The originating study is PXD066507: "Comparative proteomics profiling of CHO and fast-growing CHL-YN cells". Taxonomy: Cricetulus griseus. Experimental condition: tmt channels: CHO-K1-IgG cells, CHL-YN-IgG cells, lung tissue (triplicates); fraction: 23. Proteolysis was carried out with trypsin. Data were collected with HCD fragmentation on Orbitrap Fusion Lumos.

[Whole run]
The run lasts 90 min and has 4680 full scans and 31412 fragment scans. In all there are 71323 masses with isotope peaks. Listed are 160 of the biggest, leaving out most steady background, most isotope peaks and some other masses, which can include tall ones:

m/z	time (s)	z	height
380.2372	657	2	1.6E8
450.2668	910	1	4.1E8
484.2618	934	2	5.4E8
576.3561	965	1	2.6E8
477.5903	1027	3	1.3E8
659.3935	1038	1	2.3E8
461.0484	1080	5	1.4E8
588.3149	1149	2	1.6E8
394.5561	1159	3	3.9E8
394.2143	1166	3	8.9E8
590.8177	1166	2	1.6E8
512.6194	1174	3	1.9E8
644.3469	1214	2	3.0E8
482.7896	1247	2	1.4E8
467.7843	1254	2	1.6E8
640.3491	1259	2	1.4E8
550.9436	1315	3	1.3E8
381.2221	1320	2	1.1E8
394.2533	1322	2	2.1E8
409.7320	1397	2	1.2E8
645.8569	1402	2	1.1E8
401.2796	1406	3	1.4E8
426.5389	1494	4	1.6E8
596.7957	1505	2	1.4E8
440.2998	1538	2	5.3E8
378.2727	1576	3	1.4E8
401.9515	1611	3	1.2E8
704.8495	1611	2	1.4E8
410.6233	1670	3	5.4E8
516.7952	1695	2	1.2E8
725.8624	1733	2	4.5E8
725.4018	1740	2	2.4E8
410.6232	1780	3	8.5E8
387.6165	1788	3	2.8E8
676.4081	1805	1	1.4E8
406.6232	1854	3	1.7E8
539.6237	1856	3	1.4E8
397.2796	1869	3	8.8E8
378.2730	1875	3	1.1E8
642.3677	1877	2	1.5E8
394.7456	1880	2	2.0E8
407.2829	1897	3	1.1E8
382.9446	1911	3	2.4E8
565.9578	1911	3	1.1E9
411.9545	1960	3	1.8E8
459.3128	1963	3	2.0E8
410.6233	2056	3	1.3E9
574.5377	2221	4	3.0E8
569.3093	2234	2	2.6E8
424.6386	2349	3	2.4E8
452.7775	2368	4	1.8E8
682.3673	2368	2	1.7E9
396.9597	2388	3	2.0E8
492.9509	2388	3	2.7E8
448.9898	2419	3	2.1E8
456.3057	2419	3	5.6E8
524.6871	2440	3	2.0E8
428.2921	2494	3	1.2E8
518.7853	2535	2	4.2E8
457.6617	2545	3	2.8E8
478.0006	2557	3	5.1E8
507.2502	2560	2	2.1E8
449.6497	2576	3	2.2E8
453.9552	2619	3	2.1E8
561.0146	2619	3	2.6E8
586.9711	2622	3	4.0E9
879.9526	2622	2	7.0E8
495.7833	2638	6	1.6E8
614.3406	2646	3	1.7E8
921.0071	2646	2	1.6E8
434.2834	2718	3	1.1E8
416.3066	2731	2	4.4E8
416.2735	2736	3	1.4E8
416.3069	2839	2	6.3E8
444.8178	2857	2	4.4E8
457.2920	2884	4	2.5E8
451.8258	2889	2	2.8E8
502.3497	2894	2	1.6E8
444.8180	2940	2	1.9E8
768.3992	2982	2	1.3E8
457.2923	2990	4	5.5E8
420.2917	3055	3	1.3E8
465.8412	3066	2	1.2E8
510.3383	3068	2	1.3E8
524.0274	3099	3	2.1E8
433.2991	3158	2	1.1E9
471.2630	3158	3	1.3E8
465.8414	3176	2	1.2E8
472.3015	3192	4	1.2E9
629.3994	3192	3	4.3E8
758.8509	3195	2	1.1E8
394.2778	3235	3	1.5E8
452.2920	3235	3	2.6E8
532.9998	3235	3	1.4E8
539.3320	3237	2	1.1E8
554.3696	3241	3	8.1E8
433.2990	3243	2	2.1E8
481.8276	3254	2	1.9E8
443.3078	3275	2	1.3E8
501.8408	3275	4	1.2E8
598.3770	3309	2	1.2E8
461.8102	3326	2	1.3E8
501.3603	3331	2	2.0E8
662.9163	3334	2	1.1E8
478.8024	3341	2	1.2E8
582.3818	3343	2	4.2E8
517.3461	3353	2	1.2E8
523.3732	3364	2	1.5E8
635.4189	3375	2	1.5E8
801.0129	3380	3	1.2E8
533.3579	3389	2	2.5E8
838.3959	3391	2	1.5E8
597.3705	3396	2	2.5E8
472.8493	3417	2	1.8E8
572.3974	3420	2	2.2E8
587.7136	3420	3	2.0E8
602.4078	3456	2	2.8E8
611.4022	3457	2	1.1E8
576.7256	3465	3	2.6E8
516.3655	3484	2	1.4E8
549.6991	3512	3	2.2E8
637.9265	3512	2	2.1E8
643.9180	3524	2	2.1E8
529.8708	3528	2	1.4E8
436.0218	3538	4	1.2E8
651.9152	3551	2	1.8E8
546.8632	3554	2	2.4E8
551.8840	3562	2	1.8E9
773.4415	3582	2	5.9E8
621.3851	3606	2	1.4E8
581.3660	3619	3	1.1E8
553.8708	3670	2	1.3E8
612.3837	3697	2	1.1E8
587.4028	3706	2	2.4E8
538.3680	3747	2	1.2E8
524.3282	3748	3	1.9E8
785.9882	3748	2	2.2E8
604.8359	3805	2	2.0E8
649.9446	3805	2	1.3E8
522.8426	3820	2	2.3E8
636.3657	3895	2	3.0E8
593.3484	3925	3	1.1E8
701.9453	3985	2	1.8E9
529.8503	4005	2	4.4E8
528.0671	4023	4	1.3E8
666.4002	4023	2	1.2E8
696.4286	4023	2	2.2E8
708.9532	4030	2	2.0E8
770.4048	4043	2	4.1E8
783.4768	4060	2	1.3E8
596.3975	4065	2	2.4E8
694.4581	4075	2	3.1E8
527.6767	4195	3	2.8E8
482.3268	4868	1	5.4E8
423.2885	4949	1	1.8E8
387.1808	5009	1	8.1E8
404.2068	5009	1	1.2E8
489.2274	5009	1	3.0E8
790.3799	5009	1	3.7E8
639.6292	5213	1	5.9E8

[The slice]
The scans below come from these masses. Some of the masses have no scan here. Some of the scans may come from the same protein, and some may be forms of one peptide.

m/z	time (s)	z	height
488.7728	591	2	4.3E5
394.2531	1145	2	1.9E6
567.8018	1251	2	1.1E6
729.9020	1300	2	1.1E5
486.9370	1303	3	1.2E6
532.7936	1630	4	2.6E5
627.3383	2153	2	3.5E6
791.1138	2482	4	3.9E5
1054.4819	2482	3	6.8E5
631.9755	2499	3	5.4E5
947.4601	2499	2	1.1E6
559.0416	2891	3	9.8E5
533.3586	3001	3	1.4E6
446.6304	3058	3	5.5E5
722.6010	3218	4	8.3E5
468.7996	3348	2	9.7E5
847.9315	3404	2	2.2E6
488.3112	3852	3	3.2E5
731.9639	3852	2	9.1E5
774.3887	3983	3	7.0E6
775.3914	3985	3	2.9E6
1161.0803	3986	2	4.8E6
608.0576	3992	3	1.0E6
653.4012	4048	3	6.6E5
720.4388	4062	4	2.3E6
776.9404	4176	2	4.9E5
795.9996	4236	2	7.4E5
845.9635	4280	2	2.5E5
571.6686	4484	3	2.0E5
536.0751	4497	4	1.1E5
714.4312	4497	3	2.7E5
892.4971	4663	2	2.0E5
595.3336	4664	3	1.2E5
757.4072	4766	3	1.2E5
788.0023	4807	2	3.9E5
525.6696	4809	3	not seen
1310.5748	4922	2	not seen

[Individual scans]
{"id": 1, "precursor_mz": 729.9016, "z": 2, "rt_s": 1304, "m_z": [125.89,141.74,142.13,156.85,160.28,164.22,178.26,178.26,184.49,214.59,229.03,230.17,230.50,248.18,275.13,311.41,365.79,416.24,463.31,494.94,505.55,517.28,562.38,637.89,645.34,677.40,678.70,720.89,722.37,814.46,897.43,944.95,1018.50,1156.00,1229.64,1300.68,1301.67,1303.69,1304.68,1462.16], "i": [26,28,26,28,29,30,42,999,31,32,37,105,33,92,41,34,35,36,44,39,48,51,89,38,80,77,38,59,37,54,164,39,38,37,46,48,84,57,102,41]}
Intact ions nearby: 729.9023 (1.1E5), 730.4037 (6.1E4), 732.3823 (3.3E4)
Proposed peptide: [+229.1629]-GETQHDVSK[+229.1629] (confidence 0.99)
From: Transforming, acidic coiled-coil containing protein 1 (Tacc1, A0A8C2LAP1)
What each peak is:
b6 897.43
whole tag 230.17
y3 562.38
b4 645.34
y4 677.40
precursor-H2O++ 720.89
y5 814.46
b3 517.28
y2 463.31
b2 416.24

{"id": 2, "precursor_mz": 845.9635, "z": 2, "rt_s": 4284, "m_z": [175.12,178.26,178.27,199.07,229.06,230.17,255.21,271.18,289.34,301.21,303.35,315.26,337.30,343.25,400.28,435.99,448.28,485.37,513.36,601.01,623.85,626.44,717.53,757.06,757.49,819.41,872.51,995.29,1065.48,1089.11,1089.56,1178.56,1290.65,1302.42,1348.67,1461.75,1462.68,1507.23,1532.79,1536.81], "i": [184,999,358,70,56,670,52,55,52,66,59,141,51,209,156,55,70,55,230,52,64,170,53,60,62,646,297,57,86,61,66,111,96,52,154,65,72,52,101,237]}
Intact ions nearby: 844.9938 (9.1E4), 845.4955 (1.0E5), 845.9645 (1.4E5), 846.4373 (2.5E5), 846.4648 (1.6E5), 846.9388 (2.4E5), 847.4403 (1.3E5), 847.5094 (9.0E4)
Proposed peptide: [+229.1629]-LGLIMDGC[+57.0215]NSLLR (confidence 0.99)
From: Phosphatidylinositol-3-phosphatase SAC1 (Sacm1l, A0A8C2LW02)
What each peak is:
whole tag 230.17
y7 819.41
b6 872.51
b3 513.36
b1 343.25
y1 175.12
b4 626.44
b2 400.28
y12 1348.67
a1 315.26
y10 1178.56
b10 1290.65
y9 1065.48
b8 1089.56
b5 757.49
y2-NH3 271.18
a3 485.37

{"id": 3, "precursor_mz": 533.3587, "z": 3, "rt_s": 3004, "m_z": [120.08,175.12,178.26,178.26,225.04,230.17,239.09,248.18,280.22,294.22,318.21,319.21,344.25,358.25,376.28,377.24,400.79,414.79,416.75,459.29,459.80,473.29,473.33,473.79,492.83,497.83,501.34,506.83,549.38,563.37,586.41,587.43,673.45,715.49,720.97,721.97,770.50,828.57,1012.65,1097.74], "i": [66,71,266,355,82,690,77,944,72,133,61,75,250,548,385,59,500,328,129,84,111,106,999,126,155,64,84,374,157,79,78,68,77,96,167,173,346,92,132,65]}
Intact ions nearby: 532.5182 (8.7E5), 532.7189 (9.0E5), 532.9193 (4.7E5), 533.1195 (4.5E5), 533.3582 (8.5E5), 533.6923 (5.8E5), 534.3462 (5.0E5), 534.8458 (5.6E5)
Proposed peptide: [+229.1629]-K[+229.1629]QLPSIPK[+229.1629] (confidence 0.99)
From: AKT-interacting protein (Aktip, A0A9J7JJK8)
What each peak is:
y2 473.33
whole tag 230.17
b2++ 358.25
y1 376.28
b5++ 506.83
y5 770.50
b3++ 414.79
b1++ 294.22
b5 1012.65
b2 715.49
b3 828.57
b6++ 563.37
y3 586.41
y4 673.45
b1 587.43
b5-H2O++ 497.83
y5-NH3++ 377.24

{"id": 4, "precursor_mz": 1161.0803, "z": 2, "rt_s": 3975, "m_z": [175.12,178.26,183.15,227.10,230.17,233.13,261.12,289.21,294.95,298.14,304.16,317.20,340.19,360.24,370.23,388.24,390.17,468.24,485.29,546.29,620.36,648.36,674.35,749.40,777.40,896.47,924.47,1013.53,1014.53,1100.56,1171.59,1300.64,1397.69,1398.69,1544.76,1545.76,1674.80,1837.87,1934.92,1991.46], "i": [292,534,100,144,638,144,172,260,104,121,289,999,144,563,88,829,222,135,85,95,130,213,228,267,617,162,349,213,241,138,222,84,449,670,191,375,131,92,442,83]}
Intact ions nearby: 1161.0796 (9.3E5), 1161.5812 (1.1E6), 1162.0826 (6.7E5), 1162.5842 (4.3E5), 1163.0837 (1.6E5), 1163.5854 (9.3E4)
Proposed peptide: [+229.1629]-SAPYEFPEASPIEQLEER (confidence 0.99)
From: AMP deaminase (H671_1g2856, A0A061IID6)
What each peak is:
b1 317.20
b2 388.24
y12 M+1 1398.69
whole tag 230.17
b5 777.40
a2 360.24
y12 1397.69
b6 924.47
y1 175.12
y2 304.16
a5 749.40
a1 289.21
y8 M+1 1014.53
y5 674.35
int PYE 390.17
y10 1171.59
y8 1013.53
b4 648.36
y13 1544.76
int PY 261.12
a6 896.47
int PY-CO 233.13
int PIE 340.19
int PE 227.10
y9 1100.56
int PIEQ 468.24
a4 620.36
int PEA 298.14
y4 546.29
b2-H2O 370.23
b3 485.29
y11 1300.64

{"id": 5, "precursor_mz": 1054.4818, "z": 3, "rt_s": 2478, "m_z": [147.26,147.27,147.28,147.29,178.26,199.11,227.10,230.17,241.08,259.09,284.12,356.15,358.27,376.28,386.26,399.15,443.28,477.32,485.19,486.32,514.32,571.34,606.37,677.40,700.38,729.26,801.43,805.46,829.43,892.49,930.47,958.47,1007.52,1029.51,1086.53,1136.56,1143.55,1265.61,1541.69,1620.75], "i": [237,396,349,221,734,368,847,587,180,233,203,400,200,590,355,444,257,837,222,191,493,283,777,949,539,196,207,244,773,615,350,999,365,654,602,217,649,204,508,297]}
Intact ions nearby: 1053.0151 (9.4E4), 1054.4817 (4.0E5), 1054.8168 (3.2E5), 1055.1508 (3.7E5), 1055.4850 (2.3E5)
Proposed peptide: [+229.1629]-GVGAGEEEAGGPEGDPEEEEDSQAETK[+229.1629] (confidence 0.99)
From: Transforming, acidic coiled-coil containing protein 1 (Tacc1, A0A8C2LAP1)
What each peak is:
b8 958.47
y4 677.40
int PE 227.10
y2 477.32
y3 606.37
b7 829.43
b9 1029.51
b11 1143.55
y6 892.49
b10 1086.53
y1 376.28
whole tag 230.17
b6 700.38
b15 1541.69
b4 514.32
int PEGD 399.15
int PEE 356.15
int PE-CO 199.11
y7 1007.52
b2 386.26
a8 930.47
y12 1620.75
b5 571.34
b3 443.28
y5 805.46
int EE 259.09
int PEEE 485.19
y8 1136.56
a7 801.43
y9 1265.61
int GPE 284.12
a2 358.27
int PEEEED 729.26
a4 486.32
int EE-H2O 241.08

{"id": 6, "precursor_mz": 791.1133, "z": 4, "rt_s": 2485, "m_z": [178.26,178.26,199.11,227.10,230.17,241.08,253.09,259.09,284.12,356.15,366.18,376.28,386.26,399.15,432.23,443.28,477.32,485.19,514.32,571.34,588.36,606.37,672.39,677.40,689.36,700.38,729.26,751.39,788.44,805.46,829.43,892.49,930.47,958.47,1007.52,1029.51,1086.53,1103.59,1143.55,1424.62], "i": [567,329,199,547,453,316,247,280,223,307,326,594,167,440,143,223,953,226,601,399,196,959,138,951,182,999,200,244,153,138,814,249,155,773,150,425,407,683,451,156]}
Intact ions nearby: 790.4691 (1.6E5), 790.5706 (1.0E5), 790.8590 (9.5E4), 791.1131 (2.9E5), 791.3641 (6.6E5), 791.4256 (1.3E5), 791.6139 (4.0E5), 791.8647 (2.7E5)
Same neutral mass as scan 5, at another charge and at about the same time. Recurring here: that scan's b11, y1, y2, y3, y4, y5, y6 and y7.
Proposed peptide: [+229.1629]-GVGAGEEEAGGPEGDPEEEEDSQAETK[+229.1629] (confidence 0.99)
From: Transforming, acidic coiled-coil containing protein 1 (Tacc1, A0A8C2LAP1)
What each peak is:
b6 700.38
y3 606.37
y2 477.32
y4 677.40
b7 829.43
b8 958.47
b4 514.32
y1 376.28
int PE 227.10
whole tag 230.17
b11 1143.55
int PEGD 399.15
b9 1029.51
b10 1086.53
b5 571.34
int EE-H2O 241.08
int PEE 356.15
int EE 259.09
y6 892.49
int PEEE 485.19
int GPE 284.12
b3 443.28
int PEEEED 729.26
int PE-CO 199.11
y3-H2O 588.36
b2 386.26
a8 930.47
y5-NH3 788.44
y7 1007.52
a6 672.39
y5 805.46

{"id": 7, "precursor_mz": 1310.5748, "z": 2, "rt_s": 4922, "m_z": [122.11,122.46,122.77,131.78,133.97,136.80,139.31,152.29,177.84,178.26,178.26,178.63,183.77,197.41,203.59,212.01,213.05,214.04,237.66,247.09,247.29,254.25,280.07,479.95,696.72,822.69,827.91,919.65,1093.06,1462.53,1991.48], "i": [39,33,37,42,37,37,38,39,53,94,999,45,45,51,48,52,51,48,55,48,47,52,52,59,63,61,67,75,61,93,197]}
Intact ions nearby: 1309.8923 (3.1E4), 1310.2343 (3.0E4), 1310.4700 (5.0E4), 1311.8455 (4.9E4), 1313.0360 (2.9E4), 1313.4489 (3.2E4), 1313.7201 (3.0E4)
Proposed peptide: unassigned

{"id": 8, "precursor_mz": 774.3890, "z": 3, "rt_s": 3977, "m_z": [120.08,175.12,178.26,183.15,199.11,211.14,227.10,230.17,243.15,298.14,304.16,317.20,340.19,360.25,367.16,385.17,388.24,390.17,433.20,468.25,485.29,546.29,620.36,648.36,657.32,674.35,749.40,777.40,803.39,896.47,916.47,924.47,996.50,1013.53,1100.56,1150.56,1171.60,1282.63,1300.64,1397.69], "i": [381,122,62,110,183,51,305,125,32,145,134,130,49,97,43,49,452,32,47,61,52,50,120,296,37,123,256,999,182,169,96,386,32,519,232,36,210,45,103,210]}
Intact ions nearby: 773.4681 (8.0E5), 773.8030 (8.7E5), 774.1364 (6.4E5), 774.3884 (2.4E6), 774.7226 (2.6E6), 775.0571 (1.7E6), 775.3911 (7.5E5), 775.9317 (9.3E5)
The same neutral mass as scan 4, at another charge and at about the same time. The peaks in common include that scan's y2, y4, y5, y8, y9, y10, y11 and y12.
Proposed peptide: [+229.1629]-SAPYEFPEASPIEQLEER (confidence 0.99)
From: AMP deaminase (H671_1g2856, A0A061IID6)
What each peak is:
b5 777.40
y8 1013.53
b2 388.24
b6 924.47
imm. F 120.08
int PE 227.10
b4 648.36
a5 749.40
y9 1100.56
y12 1397.69
y10 1171.60
int PE-CO 199.11
y6 803.39
a6 896.47
int PEA 298.14
y2 304.16
b1 317.20
whole tag 230.17
y5 674.35
y1 175.12
a4 620.36
int PI-CO 183.15
y11 1300.64
a2 360.25
y7 916.47
int PIEQ 468.25
b3 485.29
int PI 211.14
y4 546.29
int PEAS 385.17
int PIE 340.19
y3 433.20
y11-H2O 1282.63
y5-NH3 657.32
b8 1150.56
int PYE 390.17
y8-NH3 996.50

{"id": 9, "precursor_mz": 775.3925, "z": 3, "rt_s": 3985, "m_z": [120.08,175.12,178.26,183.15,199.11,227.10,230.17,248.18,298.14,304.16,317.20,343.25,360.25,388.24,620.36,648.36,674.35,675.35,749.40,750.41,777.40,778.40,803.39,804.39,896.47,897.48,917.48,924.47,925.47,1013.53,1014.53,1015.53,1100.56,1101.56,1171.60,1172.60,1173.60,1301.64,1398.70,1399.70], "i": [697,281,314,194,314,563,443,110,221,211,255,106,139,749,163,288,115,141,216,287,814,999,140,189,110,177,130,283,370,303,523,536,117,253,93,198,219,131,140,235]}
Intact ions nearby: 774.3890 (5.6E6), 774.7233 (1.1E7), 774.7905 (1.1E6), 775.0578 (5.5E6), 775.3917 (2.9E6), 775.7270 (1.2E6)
Proposed peptide: [+229.1629]-SAPYEFPEASPIEQLEER via the M+3 peak (confidence 0.99)
From: AMP deaminase (H671_1g2856, A0A061IID6)
What each peak is:
b5 M+1 778.40
b5 777.40
b2 388.24
imm. F 120.08
y8 M+2 1015.53
y8 M+1 1014.53
whole tag 230.17
b6 M+1 925.47
y8 1013.53
b4 648.36
a5 M+1 750.41
b6 924.47
y1 175.12
b1 317.20
y9 M+1 1101.56
int PEA 298.14
y10 M+2 1173.60
a5 749.40
y2 304.16
y10 M+1 1172.60
y6 M+1 804.39
a6 M+1 897.48
a4 620.36
y5 M+1 675.35
y6 803.39
a2 360.25
y9 1100.56
y5 674.35
a6 896.47
y10 1171.60

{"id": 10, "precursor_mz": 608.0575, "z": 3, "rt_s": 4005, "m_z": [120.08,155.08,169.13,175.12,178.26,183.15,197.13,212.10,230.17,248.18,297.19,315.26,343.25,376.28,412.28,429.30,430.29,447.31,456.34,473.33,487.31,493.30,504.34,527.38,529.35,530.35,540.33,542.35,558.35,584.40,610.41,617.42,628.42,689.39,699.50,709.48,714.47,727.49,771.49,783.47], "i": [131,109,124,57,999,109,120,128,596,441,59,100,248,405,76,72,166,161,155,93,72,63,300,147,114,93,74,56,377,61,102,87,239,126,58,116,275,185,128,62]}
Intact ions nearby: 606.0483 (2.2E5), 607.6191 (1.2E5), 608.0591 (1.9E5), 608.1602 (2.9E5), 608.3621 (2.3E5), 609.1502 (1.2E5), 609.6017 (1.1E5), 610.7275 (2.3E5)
Proposed peptide: [+229.1629]-LLATVPGGLGPIQK[+229.1629] (confidence 0.99)
From: T-complex protein 11-like protein 1 (I79_003021, G3GYX3)
What each peak is:
whole tag 230.17
y1 376.28
y2 504.34
y4 714.47
b1 343.25
b4 628.42
b5 727.49
b2 456.34
b3 527.38
int PGG 212.10
y5 771.49
b5-H2O 709.48
b4-H2O 610.41
a1 315.26
y3 617.42
y2-NH3 487.31
a5 699.50

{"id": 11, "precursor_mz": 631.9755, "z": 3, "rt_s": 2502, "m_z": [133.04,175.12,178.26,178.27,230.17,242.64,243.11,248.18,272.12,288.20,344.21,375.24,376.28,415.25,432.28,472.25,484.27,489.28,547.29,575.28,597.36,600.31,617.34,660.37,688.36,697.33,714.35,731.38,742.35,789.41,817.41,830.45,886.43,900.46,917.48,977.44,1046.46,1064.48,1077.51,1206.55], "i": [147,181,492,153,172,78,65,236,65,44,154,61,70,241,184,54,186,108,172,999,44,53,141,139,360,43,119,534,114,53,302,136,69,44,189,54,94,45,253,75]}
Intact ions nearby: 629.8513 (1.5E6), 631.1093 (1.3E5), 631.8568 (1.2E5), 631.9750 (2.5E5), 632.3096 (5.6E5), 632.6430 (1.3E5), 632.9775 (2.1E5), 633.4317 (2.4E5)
Proposed peptide: [+229.1629]-NAC[+57.0215]IEC[+57.0215]SVNQNSIR (confidence 0.99)
From: Ataxin-10 (Atxn10, A0A9J7F631)
What each peak is:
b3 575.28
y6 731.38
b4 688.36
b5 817.41
y9 1077.51
b2 415.25
y8 917.48
y1 175.12
a3 547.29
whole tag 230.17
b1 344.21
imm. C(cam) 133.04
y5 617.34
a4 660.37
y7 830.45
y6-NH3 714.35
y4 489.28
b7-H2O 1046.46
y10 1206.55
int NQ 243.11
y3 375.24
y4-NH3 472.25
b6 977.44
a5 789.41
y5-NH3 600.31
b7 1064.48
y8-NH3 900.46
y2 288.20

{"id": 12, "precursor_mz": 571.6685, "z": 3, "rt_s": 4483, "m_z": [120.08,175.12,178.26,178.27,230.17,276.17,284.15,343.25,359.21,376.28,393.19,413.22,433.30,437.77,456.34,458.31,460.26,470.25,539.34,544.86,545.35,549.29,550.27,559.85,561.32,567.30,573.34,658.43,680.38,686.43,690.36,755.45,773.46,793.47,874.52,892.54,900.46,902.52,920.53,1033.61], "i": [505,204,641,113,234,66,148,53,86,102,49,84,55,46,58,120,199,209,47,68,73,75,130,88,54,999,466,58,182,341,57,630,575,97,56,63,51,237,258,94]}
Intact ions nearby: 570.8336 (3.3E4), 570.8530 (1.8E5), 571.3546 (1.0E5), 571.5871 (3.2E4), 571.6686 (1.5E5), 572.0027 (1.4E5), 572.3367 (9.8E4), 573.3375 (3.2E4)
Proposed peptide: [+229.1629]-ETLLSFLLPGHTR (confidence 0.99)
From: T-complex protein 11-like protein 1 (I79_003021, G3GYX3)
What each peak is:
y5 567.30
b5-H2O 755.45
b5 773.46
imm. F 120.08
b3 573.34
b4 686.43
b6 920.53
b6-H2O 902.52
whole tag 230.17
y4 470.25
y1 175.12
b2 460.26
y6 680.38
y5++ 284.15
y5-NH3 550.27
y7 793.47
b7 1033.61
b1 359.21
y3 413.22
y5-H2O 549.29
a3 545.35
y2 276.17
a6 892.54
a4 658.43
int PGHT 393.19

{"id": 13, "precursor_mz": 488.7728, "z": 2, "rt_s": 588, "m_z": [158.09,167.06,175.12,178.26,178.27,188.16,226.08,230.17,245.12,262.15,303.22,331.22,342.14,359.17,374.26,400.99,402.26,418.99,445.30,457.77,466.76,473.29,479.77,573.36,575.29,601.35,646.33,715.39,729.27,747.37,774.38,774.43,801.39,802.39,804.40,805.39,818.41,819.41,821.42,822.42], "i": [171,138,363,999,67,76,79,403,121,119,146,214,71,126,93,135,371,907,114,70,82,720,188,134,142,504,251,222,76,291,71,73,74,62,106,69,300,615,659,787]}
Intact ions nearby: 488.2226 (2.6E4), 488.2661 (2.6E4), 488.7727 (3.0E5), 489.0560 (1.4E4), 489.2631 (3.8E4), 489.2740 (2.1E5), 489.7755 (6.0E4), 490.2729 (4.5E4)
Proposed peptide: [+229.1629]-TAAQNSR (confidence 0.99)
From: HEAT repeat-containing protein 5B (Heatr5b, A0A8C2LNN2)
What each peak is:
b3 473.29
b4 601.35
whole tag 230.17
b2 402.26
y1 175.12
y6 646.33
b5 715.39
b1 331.22
precursor-H2O++ 479.77
y1-NH3 158.09
a1 303.22
y5 575.29
a4 573.36
y3-NH3 359.17
y2-NH3 245.12
y2 262.15
a3 445.30
a2 374.26

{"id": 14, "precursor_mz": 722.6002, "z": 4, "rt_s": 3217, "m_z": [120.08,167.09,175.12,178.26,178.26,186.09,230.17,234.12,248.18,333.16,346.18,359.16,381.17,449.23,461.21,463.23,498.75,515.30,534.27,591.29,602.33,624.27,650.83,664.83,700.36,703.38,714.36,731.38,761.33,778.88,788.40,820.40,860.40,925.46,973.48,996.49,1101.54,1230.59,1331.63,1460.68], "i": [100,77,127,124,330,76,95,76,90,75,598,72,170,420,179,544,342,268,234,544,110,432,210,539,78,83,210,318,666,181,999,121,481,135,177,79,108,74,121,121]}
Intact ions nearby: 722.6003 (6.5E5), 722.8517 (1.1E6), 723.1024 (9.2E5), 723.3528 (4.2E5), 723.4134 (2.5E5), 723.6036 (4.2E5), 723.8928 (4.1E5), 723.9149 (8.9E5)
Proposed peptide: [+229.1629]-GIDSEGHAANFVETEQIVHYN[+0.9840]GNR (confidence 0.98)
From: Phosphatidylinositol-3-phosphatase SAC1 (Sacm1l, A0A8C2LW02)
What each peak is:
b6 788.40
y6 761.33
y3 346.18
b7++ 463.23
b10++ 591.29
b11++ 664.83
y7 860.40
y5 624.27
b8++ 498.75
b5 731.38
b3 515.30
b9++ 534.27
b12++ 714.36
b13++ 778.88
y4 461.21
y8 973.48
y6++ 381.17
b7 925.46
y1 175.12
y12 1460.68
b14-H2O++ 820.40
y11 1331.63
b4 602.33
y9 1101.54
imm. F 120.08
whole tag 230.17
a5 703.38
b8 996.49
int AN 186.09
int ANF 333.16
y10 1230.59
int TEQ 359.16

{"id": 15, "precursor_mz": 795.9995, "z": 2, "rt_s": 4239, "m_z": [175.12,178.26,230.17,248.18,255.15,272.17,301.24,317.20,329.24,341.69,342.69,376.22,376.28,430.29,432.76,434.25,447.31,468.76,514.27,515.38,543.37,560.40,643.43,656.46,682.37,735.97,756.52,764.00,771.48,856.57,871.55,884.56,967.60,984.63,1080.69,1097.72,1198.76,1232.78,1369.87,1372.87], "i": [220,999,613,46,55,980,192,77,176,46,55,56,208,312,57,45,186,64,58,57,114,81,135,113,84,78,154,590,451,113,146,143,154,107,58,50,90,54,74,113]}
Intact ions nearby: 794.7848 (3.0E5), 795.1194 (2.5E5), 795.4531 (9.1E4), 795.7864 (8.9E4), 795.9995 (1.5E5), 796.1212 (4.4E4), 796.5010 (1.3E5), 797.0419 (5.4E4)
Proposed peptide: [+229.1629]-VTLLDIM[+15.9949]IAK[+229.1629] (confidence 0.99)
From: Ataxin-10 (Atxn10, A0A9J7F631)
What each peak is:
whole tag 230.17
precursor-CH4SO++ 764.00
b5 771.48
b2 430.29
y1 376.28
a1 301.24
y2 447.31
b1 329.24
y5-CH4SO 756.52
b7-CH4SO 967.60
y6-CH4SO 871.55
b6 884.56
y4-CH4SO 643.43
b3 543.37
a6 856.57
b4 656.46
y7-CH4SO 984.63
y9-CH4SO 1198.76
y3 560.40
b8-CH4SO 1080.69
a3 515.38
y8-CH4SO 1097.72

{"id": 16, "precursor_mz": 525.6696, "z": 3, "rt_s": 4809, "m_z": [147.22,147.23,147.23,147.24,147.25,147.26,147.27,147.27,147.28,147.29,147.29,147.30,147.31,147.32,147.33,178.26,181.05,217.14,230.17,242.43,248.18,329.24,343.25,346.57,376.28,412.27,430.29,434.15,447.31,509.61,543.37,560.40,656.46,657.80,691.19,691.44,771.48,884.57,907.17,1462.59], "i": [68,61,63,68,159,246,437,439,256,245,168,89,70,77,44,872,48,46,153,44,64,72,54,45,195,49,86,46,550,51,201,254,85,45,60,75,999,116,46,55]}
Against scan 15, this peptide measures about 16.00 Da lighter. Recurring here: scan 15's b2, b3, b4, b5, b6, y1, y2 and y3.
Proposed peptide: [+229.1629]-VTLLDIMIAK[+229.1629] (confidence 0.99)
From: Ataxin-10 (Atxn10, A0A9J7F631)
What each peak is:
b5 771.48
y2 447.31
y3 560.40
b3 543.37
y1 376.28
whole tag 230.17
b6 884.57
b2 430.29
b4 656.46
y4 691.44
b1 329.24
b2-H2O 412.27

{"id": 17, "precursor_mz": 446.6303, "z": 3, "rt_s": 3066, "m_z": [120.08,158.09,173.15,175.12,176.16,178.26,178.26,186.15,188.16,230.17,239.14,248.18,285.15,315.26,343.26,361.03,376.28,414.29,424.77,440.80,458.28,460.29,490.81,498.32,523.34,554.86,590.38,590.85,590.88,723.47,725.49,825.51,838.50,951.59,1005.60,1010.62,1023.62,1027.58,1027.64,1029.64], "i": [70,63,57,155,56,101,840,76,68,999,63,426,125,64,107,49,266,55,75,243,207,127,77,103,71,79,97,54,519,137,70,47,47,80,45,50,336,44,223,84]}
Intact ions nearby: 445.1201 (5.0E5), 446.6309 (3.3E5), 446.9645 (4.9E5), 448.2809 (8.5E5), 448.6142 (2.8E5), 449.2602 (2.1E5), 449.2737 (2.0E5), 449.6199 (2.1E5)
Proposed peptide: none found

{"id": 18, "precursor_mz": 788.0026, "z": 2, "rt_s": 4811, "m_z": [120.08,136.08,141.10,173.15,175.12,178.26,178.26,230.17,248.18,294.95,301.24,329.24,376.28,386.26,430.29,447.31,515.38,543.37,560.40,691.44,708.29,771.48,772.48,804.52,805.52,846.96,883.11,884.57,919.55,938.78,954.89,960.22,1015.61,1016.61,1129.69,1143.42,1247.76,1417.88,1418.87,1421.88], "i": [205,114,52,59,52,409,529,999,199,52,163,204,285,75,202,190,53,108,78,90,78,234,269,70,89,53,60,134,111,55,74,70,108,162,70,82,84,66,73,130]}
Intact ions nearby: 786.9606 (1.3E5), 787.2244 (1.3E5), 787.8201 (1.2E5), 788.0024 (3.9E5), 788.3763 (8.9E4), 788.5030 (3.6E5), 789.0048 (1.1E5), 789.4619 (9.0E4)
Same neutral mass as scan 16, at another charge and at about the same time. Recurring here: that scan's b2, b3, b5, b6, y1, y2, y3 and y4.
Proposed peptide: [+229.1629]-VTLLDIMIAK[+229.1629] (confidence 0.99)
From: Ataxin-10 (Atxn10, A0A9J7F631)
What each peak is:
whole tag 230.17
y1 376.28
b5 771.48
b1 329.24
b2 430.29
y2 447.31
a1 301.24
b6 884.57
y6 919.55
b3 543.37
b7 1015.61
y4 691.44
y3 560.40
y5 804.52
a3 515.38

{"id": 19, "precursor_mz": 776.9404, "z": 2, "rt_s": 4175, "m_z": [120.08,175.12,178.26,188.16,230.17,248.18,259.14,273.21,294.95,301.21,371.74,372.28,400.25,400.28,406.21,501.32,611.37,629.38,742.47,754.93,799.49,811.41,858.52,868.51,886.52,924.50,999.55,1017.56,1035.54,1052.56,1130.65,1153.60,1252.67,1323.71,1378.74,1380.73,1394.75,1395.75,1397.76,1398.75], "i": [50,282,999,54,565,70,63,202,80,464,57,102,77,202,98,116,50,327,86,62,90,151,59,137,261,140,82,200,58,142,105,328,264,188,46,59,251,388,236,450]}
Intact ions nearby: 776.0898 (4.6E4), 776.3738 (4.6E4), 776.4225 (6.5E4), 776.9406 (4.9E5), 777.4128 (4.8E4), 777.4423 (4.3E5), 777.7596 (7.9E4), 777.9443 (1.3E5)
Proposed peptide: [+229.1629]-AVTQLGSMLFTR (confidence 0.99)
From: O-phosphoseryl-tRNA(Sec) selenium transferase (Sepsecs, A0A8C2MZL5)
What each peak is:
whole tag 230.17
b1 301.21
y10 1153.60
b4 629.38
y1 175.12
y11 1252.67
b7 886.52
b2 400.28
a1 273.21
b8 1017.56
y7 811.41
y9 1052.56
y8 924.50
b7-H2O 868.51
b3 501.32
b9 1130.65
a2 372.28
y7++ 406.21
b6 799.49
b5 742.47
b8-H2O 999.55
y2-NH3 259.14
a7 858.52
y9-NH3 1035.54
b4-H2O 611.37
imm. F 120.08

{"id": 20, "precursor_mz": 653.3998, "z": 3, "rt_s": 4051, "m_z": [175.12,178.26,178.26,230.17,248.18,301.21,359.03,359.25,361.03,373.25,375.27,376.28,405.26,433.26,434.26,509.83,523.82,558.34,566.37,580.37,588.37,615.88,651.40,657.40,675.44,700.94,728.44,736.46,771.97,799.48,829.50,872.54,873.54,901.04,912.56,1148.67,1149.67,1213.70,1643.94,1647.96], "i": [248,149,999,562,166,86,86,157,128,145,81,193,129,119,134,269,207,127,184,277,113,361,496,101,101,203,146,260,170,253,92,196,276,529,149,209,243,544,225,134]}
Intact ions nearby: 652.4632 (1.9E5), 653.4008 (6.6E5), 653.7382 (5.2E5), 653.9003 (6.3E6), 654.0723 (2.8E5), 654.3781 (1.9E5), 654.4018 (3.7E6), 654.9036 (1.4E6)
Proposed peptide: [+229.1629]-ASK[+229.1629]PGFLAAVAAVAAR (confidence 0.90)
From: xanthine dehydrogenase (I79_014624, G3HUL2)
What each peak is:
whole tag 230.17
y13 1213.70
b9++ 651.40
b8++ 615.88
b7++ 580.37
b11++ 736.46
y9 799.48
y1 175.12
b6++ 523.82
b10++ 700.94
b12++ 771.97
y10 912.56
y8 728.44
b3++ 373.25
y6 558.34
y7 657.40
y15++ 829.50
b1 301.21

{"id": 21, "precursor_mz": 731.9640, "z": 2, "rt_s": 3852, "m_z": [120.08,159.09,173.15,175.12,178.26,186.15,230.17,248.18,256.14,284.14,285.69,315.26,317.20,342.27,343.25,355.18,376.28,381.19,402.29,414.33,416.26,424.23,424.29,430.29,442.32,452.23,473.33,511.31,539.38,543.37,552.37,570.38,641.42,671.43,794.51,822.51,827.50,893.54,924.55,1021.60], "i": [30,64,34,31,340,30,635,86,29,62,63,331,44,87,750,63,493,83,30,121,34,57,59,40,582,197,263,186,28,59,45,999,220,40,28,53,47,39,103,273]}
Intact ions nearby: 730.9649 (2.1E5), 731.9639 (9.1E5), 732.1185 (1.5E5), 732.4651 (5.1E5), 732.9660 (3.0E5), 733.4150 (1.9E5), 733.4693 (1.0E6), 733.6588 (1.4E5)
Proposed peptide: [+229.1629]-IVPPWAPPK[+229.1629] (confidence 0.99)
From: Large ribosomal subunit protein mL45 (Mrpl45, A0A8C2L6W2)
What each peak is:
y3 570.38
b1 343.25
whole tag 230.17
b2 442.32
y1 376.28
a1 315.26
y7 1021.60
y2 473.33
y4 641.42
int PPWA 452.23
y7++ 511.31
a2 414.33
y6 924.55
int PPW 381.19
imm. W 159.09
int PWA 355.18
int PW 284.14
b5 822.51
y5 827.50
y3-H2O 552.37
b6 893.54
int PW-CO 256.14
b3 539.38
a5 794.51

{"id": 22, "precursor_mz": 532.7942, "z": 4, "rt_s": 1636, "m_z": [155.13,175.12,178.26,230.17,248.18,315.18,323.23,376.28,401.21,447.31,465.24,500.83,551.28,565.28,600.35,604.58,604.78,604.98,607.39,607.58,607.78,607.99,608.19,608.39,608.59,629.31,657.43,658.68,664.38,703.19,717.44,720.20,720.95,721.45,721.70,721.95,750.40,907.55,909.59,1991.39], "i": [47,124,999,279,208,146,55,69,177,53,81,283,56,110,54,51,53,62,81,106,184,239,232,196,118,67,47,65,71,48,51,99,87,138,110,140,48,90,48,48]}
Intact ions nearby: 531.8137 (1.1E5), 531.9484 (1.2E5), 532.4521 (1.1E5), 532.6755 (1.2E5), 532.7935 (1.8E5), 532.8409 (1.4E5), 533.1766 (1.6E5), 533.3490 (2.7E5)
Proposed peptide: [+229.1629]-RQN[+0.9840]GDQAEQPELK[+229.1629]R (confidence 0.99)
From: Forkhead box protein K2 (Foxk2, A0A9J7GAX0)
What each peak is:
whole tag 230.17
b5++ 401.21
b3++ 315.18
y1 175.12
b8++ 565.28
b6++ 465.24
y9++ 664.38
b9++ 629.31
y3++ 323.23
y8++ 600.35
y11++ 750.40

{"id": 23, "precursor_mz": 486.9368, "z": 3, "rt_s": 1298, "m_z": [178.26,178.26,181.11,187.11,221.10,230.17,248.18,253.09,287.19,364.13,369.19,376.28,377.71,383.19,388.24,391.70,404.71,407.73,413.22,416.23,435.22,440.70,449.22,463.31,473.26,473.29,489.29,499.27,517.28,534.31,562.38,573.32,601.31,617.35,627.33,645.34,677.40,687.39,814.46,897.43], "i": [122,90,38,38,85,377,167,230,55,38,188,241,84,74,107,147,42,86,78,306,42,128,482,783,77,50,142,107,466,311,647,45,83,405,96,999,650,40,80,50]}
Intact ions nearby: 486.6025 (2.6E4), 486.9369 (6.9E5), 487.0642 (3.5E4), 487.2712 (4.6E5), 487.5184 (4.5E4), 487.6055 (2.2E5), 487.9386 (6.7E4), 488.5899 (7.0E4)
The same neutral mass as scan 1, at another charge and at about the same time. The peaks in common include scan 1's b2, b3, b4, b6, y2, y3, y4 and y5.
Proposed peptide: [+229.1629]-GETQHDVSK[+229.1629] (confidence 0.99)
From: Transforming, acidic coiled-coil containing protein 1 (Tacc1, A0A8C2LAP1)
What each peak is:
b4 645.34
y2 463.31
y4 677.40
y3 562.38
b6++ 449.22
b3 517.28
a4 617.35
whole tag 230.17
b2 416.23
y1 376.28
int HD 253.09
b5++ 391.70
a3 489.29
b6-NH3++ 440.70
b3-H2O 499.27
a2 388.24
b4-H2O 627.33
y5++ 407.73
y5 814.46
b5-NH3++ 383.19
b1 287.19
b6 897.43
int VS 187.11

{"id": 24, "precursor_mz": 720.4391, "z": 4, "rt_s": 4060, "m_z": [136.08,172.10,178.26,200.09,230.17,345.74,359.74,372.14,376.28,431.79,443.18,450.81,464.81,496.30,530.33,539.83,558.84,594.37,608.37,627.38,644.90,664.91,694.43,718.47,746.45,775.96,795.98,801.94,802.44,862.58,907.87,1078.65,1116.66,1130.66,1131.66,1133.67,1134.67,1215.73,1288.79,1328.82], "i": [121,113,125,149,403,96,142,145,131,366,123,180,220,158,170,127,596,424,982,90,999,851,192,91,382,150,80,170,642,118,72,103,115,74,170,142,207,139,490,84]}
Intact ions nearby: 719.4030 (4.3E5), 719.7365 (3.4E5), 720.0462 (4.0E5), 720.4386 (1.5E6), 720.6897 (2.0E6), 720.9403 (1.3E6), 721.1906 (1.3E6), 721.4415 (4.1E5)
Proposed peptide: [+229.1629]-MK[+229.1629]PLMGVIYVPLTDK[+229.1629]EK[+229.1629] (confidence 0.99)
From: Protein-L-isoaspartate O-methyltransferase (H671_2g5640, A0A061IK25)
What each peak is:
y7++ 644.90
b7++ 608.37
b8++ 664.91
b6++ 558.84
y7 1288.79
whole tag 230.17
b9++ 746.45
y3++ 431.79
b4++ 464.81
y8++ 694.43
b5++ 530.33
y9++ 775.96
b2++ 359.74
b7 1215.73
y1 376.28
y5++ 539.83
imm. Y 136.08
y3 862.58
b6 1116.66
y5 1078.65
b2 718.47
b8 1328.82
b10++ 795.98

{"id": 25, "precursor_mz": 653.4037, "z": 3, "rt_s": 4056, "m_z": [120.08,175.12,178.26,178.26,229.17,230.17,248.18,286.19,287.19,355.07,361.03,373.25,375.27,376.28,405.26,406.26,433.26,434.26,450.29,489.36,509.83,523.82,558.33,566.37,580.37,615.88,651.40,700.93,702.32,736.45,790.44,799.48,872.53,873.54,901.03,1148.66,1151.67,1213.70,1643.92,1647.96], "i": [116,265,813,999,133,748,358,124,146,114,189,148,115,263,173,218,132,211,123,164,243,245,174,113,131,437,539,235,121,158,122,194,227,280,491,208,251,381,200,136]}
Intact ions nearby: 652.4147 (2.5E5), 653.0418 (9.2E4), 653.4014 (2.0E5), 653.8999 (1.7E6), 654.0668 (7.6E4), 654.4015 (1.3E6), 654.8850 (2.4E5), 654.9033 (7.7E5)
Same precursor as scan 20 and at about the same time. Shared peaks include scan 20's b8++, b9++, b10++, b11++, y1, y6, y9 and y13.
Proposed peptide: [+229.1629]-ASK[+229.1629]PGFLAAVAAVAAR (confidence 0.99)
From: xanthine dehydrogenase (I79_014624, G3HUL2)
What each peak is:
whole tag 230.17
b9++ 651.40
b8++ 615.88
y13 1213.70
y1 175.12
b6++ 523.82
b10++ 700.93
y9 799.48
y6 558.33
b11++ 736.45
b3++ 373.25
b7++ 580.37
b5++ 450.29
imm. F 120.08

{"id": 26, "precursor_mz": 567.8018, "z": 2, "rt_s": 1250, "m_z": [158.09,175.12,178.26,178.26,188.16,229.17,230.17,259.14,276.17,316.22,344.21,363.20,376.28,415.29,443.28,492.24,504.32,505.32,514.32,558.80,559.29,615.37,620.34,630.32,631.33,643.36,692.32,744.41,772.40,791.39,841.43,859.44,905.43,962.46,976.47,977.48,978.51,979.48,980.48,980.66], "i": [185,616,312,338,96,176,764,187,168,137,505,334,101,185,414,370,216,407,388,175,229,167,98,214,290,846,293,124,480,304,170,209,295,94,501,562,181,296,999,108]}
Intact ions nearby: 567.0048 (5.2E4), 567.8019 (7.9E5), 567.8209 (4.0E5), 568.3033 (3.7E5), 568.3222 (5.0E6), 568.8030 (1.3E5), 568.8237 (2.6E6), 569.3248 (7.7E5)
Proposed peptide: [+229.1629]-NVAEESTR (confidence 0.99)
From: Ubiquitin carboxyl-terminal hydrolase 16 (Usp16, G3GT04)
What each peak is:
b4 643.36
whole tag 230.17
y1 175.12
b1 344.21
b5 772.40
b2 443.28
b3 514.32
y4 492.24
y3 363.20
y7 791.39
y6 692.32
precursor-NH3++ 559.29
b6 859.44
y2-NH3 259.14
y1-NH3 158.09
a2 415.29
precursor-H2O++ 558.80
b6-H2O 841.43
y2 276.17
a4 615.37
a1 316.22
a5 744.41

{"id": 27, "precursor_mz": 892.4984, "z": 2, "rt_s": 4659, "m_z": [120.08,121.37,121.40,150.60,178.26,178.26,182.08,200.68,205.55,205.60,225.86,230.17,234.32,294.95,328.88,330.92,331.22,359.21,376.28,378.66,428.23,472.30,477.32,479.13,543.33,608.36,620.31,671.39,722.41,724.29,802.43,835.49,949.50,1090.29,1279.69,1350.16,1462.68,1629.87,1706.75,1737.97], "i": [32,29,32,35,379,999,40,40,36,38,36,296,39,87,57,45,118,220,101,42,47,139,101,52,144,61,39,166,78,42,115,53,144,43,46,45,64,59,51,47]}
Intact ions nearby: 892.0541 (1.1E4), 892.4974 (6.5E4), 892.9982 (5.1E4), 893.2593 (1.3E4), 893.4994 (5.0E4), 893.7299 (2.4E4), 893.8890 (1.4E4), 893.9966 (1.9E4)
Proposed peptide: [+229.1629]-EIAQMFLNMTK[+229.1629] (confidence 0.99)
From: DNA topoisomerase (Top3b, G3HFY0)
What each peak is:
whole tag 230.17
b1 359.21
b4 671.39
b6 949.50
b3 543.33
b2 472.30
a1 331.22
b5 802.43
y1 376.28
y2 477.32
y4 722.41
y3 608.36
y5 835.49
imm. F 120.08

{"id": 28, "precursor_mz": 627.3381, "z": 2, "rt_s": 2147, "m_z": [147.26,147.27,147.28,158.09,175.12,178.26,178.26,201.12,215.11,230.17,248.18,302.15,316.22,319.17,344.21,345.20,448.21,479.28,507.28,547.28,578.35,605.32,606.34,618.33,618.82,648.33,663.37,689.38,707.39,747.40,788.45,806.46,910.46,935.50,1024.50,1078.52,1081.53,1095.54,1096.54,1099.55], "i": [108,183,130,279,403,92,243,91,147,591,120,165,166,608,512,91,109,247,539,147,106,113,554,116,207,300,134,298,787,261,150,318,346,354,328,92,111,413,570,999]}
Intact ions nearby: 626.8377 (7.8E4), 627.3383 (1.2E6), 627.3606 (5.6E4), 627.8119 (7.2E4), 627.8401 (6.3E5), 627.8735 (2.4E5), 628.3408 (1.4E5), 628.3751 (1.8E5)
Proposed peptide: [+229.1629]-NYVTVESGR (confidence 0.99)
From: DNA topoisomerase (Top3b, G3HFY0)
What each peak is:
b4 707.39
y3 319.17
whole tag 230.17
b3 606.34
b2 507.28
b1 344.21
y1 175.12
b6 935.50
y8 910.46
b5 806.46
y6 648.33
b4-H2O 689.38
y1-NH3 158.09
y7 747.40
a2 479.28
precursor-NH3++ 618.82
a1 316.22
y3-NH3 302.15
b5-H2O 788.45
y5 547.28
y2-NH3 215.11
precursor-H2O++ 618.33
y4 448.21
a3 578.35
int VT 201.12

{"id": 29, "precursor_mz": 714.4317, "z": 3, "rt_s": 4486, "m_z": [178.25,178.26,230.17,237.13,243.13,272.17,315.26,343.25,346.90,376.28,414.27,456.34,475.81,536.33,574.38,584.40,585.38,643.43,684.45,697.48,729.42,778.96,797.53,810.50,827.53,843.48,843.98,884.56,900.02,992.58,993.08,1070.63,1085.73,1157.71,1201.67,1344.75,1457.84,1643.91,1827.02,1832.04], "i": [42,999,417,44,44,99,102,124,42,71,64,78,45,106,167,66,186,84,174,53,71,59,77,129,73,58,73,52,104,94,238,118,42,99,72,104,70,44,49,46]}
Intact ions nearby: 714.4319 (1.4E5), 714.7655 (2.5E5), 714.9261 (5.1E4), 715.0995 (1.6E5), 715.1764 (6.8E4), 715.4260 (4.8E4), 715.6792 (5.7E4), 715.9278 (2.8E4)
Proposed peptide: [+229.1629]-LLEVLSGEMLPRPTK[+229.1629] (confidence 0.99)
From: Spectrin beta chain (Sptb, A0A8C2MLF1)
What each peak is:
whole tag 230.17
b3 585.38
b4 684.45
y3 574.38
y5-NH3 810.50
b1 343.25
b8 1070.63
y7++ 536.33
y10 1344.75
y14++ 900.02
a1 315.26
b2 456.34
b5 797.53
y5 827.53
y13++ M+1 843.98
b9 1201.67
y1 376.28
y11++ 729.42
y11 1457.84
y5++ 414.27
y12++ 778.96
y13++ 843.48
b6 884.56
int LE 243.13

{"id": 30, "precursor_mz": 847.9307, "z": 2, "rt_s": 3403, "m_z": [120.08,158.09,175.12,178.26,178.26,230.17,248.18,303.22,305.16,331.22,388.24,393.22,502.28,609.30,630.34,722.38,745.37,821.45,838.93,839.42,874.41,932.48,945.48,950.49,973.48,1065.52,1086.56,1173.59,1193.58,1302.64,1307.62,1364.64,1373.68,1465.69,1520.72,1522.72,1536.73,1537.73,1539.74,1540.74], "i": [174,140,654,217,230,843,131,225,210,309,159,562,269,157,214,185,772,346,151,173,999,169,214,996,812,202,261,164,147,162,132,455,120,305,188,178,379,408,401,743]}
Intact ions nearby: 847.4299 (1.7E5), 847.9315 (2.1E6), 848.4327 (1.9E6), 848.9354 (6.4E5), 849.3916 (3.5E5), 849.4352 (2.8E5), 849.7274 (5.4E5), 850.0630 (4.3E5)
Proposed peptide: [+229.1629]-TGNQDEVLSEAFR (confidence 0.99)
From: Sentrin-specific protease 1 isoform X1 (Senp1, A0A9J7F6D6)
What each peak is:
b6 874.41
y8 950.49
whole tag 230.17
b7 973.48
b5 745.37
y1 175.12
y3 393.22
y12 1364.64
y7 821.45
b1 331.22
b3 502.28
b8 1086.56
a1 303.22
a7 945.48
b4 630.34
y2-NH3 305.16
y9 1065.52
y6 722.38
imm. F 120.08
precursor-NH3++ 839.42
y8-H2O 932.48
b9 1173.59
b10 1302.64
b2 388.24
y5 609.30
precursor-H2O++ 838.93
y10 1193.58
y1-NH3 158.09
y11 1307.62
b11 1373.68

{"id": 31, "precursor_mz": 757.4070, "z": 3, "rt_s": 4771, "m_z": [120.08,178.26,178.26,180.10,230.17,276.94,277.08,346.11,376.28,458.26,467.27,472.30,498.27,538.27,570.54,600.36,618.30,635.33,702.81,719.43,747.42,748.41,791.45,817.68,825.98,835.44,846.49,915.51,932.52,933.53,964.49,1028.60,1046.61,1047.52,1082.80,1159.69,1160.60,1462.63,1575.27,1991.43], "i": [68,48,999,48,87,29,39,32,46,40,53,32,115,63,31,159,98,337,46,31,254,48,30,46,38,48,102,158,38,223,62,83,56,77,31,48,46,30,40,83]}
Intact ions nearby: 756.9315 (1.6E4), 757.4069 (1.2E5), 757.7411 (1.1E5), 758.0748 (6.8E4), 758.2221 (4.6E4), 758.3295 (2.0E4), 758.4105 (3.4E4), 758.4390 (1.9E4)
Proposed peptide: [+229.1629]-LEQFVSILM[+15.9949]ESIPPREH (confidence 0.99)
From: Purine nucleoside phosphorylase (Pnp, A0A061ILE8)
What each peak is:
y5 635.33
b4 747.42
b6 933.53
b3 600.36
b6-H2O 915.51
b5 846.49
y5-NH3 618.30
whole tag 230.17
b7-H2O 1028.60
y9-CH4SO 1047.52
imm. F 120.08
y4 538.27
y8 964.49
b7 1046.61
y6 748.41
b8 1159.69
y7 835.44
int M[+15.9949]E 277.08
b2 472.30
a4 719.43

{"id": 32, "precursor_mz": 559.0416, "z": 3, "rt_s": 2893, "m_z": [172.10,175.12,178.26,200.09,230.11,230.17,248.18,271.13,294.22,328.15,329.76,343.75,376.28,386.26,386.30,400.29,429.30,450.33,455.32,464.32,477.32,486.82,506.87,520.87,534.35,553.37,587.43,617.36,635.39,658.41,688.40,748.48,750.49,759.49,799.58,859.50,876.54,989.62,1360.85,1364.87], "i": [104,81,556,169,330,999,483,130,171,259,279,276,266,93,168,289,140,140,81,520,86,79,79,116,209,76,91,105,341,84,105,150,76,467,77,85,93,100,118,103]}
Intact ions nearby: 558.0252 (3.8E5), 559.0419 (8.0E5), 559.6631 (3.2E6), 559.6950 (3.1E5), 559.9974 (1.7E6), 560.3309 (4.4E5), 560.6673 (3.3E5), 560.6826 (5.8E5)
Proposed peptide: [+229.1629]-K[+229.1629]VIQLTGTK[+229.1629] (confidence 0.99)
From: a variant or close relative of xanthine dehydrogenase (I79_014624, G3HUL2)
What each peak is:
whole tag 230.17
b4++ 464.32
y4 635.39
b3++ 400.29
b2++ 343.75
y1 376.28
y3 534.35
b1++ 294.22
y5 748.48
b5++ 520.87
y7 989.62
y6 876.54
b1 587.43
y2 477.32
y6-NH3 859.50
b4-H2O++ 455.32
b3 799.58
precursor-NH3+++ 553.37

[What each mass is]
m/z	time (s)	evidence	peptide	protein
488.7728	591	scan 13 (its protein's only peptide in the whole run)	[+229.1629]-TAAQNSR	Heatr5b (rests on one peptide)
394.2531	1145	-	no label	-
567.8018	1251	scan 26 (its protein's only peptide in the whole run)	[+229.1629]-NVAEESTR	Usp16 (rests on one peptide)
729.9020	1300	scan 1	[+229.1629]-GETQHDVSK[+229.1629]	Tacc1
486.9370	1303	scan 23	[+229.1629]-GETQHDVSK[+229.1629]	Tacc1
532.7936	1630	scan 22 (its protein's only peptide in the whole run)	[+229.1629]-RQN[+0.9840]GDQAEQPELK[+229.1629]R	Foxk2 (rests on one peptide)
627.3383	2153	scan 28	[+229.1629]-NYVTVESGR	Top3b
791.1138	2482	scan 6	[+229.1629]-GVGAGEEEAGGPEGDPEEEEDSQAETK[+229.1629]	Tacc1
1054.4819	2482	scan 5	[+229.1629]-GVGAGEEEAGGPEGDPEEEEDSQAETK[+229.1629]	Tacc1
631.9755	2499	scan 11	[+229.1629]-NAC[+57.0215]IEC[+57.0215]SVNQNSIR	Atxn10
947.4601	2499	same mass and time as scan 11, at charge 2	[+229.1629]-NAC[+57.0215]IEC[+57.0215]SVNQNSIR	Atxn10
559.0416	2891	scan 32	[+229.1629]-K[+229.1629]VIQLTGTK[+229.1629]	a variant or close relative of xanthine dehydrogenase (G3HUL2)
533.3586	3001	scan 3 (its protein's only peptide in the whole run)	[+229.1629]-K[+229.1629]QLPSIPK[+229.1629]	Aktip (rests on one peptide)
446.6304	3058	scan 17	no label	-
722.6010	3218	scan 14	[+229.1629]-GIDSEGHAANFVETEQIVHYN[+0.9840]GNR	Sacm1l
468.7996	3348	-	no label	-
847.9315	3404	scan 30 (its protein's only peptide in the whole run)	[+229.1629]-TGNQDEVLSEAFR	Senp1 (rests on one peptide)
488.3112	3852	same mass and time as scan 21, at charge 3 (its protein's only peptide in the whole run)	[+229.1629]-IVPPWAPPK[+229.1629]	Mrpl45 (rests on one peptide)
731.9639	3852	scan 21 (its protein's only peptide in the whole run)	[+229.1629]-IVPPWAPPK[+229.1629]	Mrpl45 (rests on one peptide)
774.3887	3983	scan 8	[+229.1629]-SAPYEFPEASPIEQLEER	AMP deaminase (A0A061IID6)
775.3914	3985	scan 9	[+229.1629]-SAPYEFPEASPIEQLEER via the M+3 peak	AMP deaminase (A0A061IID6)
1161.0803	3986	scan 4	[+229.1629]-SAPYEFPEASPIEQLEER	AMP deaminase (A0A061IID6)
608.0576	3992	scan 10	[+229.1629]-LLATVPGGLGPIQK[+229.1629]	T-complex protein 11-like protein 1 (G3GYX3)
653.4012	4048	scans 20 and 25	[+229.1629]-ASK[+229.1629]PGFLAAVAAVAAR	xanthine dehydrogenase (G3HUL2)
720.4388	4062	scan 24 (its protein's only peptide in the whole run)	[+229.1629]-MK[+229.1629]PLMGVIYVPLTDK[+229.1629]EK[+229.1629]	Protein-L-isoaspartate O-methyltransferase (A0A061IK25) (rests on one peptide)
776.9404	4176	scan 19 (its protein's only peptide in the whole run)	[+229.1629]-AVTQLGSMLFTR	Sepsecs (rests on one peptide)
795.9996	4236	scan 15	[+229.1629]-VTLLDIM[+15.9949]IAK[+229.1629]	Atxn10
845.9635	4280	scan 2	[+229.1629]-LGLIMDGC[+57.0215]NSLLR	Sacm1l
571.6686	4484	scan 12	[+229.1629]-ETLLSFLLPGHTR	T-complex protein 11-like protein 1 (G3GYX3)
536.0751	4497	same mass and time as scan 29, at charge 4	[+229.1629]-LLEVLSGEMLPRPTK[+229.1629]	Sptb
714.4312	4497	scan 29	[+229.1629]-LLEVLSGEMLPRPTK[+229.1629]	Sptb
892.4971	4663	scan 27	[+229.1629]-EIAQMFLNMTK[+229.1629]	Top3b
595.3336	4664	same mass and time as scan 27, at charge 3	[+229.1629]-EIAQMFLNMTK[+229.1629]	Top3b
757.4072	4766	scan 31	[+229.1629]-LEQFVSILM[+15.9949]ESIPPREH	Pnp
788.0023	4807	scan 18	[+229.1629]-VTLLDIMIAK[+229.1629]	Atxn10
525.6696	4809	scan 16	[+229.1629]-VTLLDIMIAK[+229.1629]	Atxn10
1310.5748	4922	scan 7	no label	-

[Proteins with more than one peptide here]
- Scans 1, 5, 6 and 23: 2 peptides of Transforming, acidic coiled-coil containing protein 1 (Tacc1, A0A8C2LAP1). These scans cover residues 24-50 and 138-146 of its 769 residues.
- Scans 2 and 14: 2 peptides of Phosphatidylinositol-3-phosphatase SAC1 (Sacm1l, A0A8C2LW02). These scans cover residues 226-249 and 467-479 of its 586 residues.
- Scans 10 and 12: 2 peptides of T-complex protein 11-like protein 1 (I79_003021, G3GYX3). These scans cover residues 416-428 and 738-751 of its 786 residues.
- Scans 11, 15, 16 and 18: 2 peptides of Ataxin-10 (Atxn10, A0A9J7F631). These scans cover residues 90-103 and 244-253 of its 523 residues.
- Scans 20, 25 and 32: 2 peptides of xanthine dehydrogenase (I79_014624, G3HUL2) or of its close relatives.
- Scans 27 and 28: 2 peptides of DNA topoisomerase (Top3b, G3HFY0). These scans cover residues 268-278 and 525-533 of its 862 residues.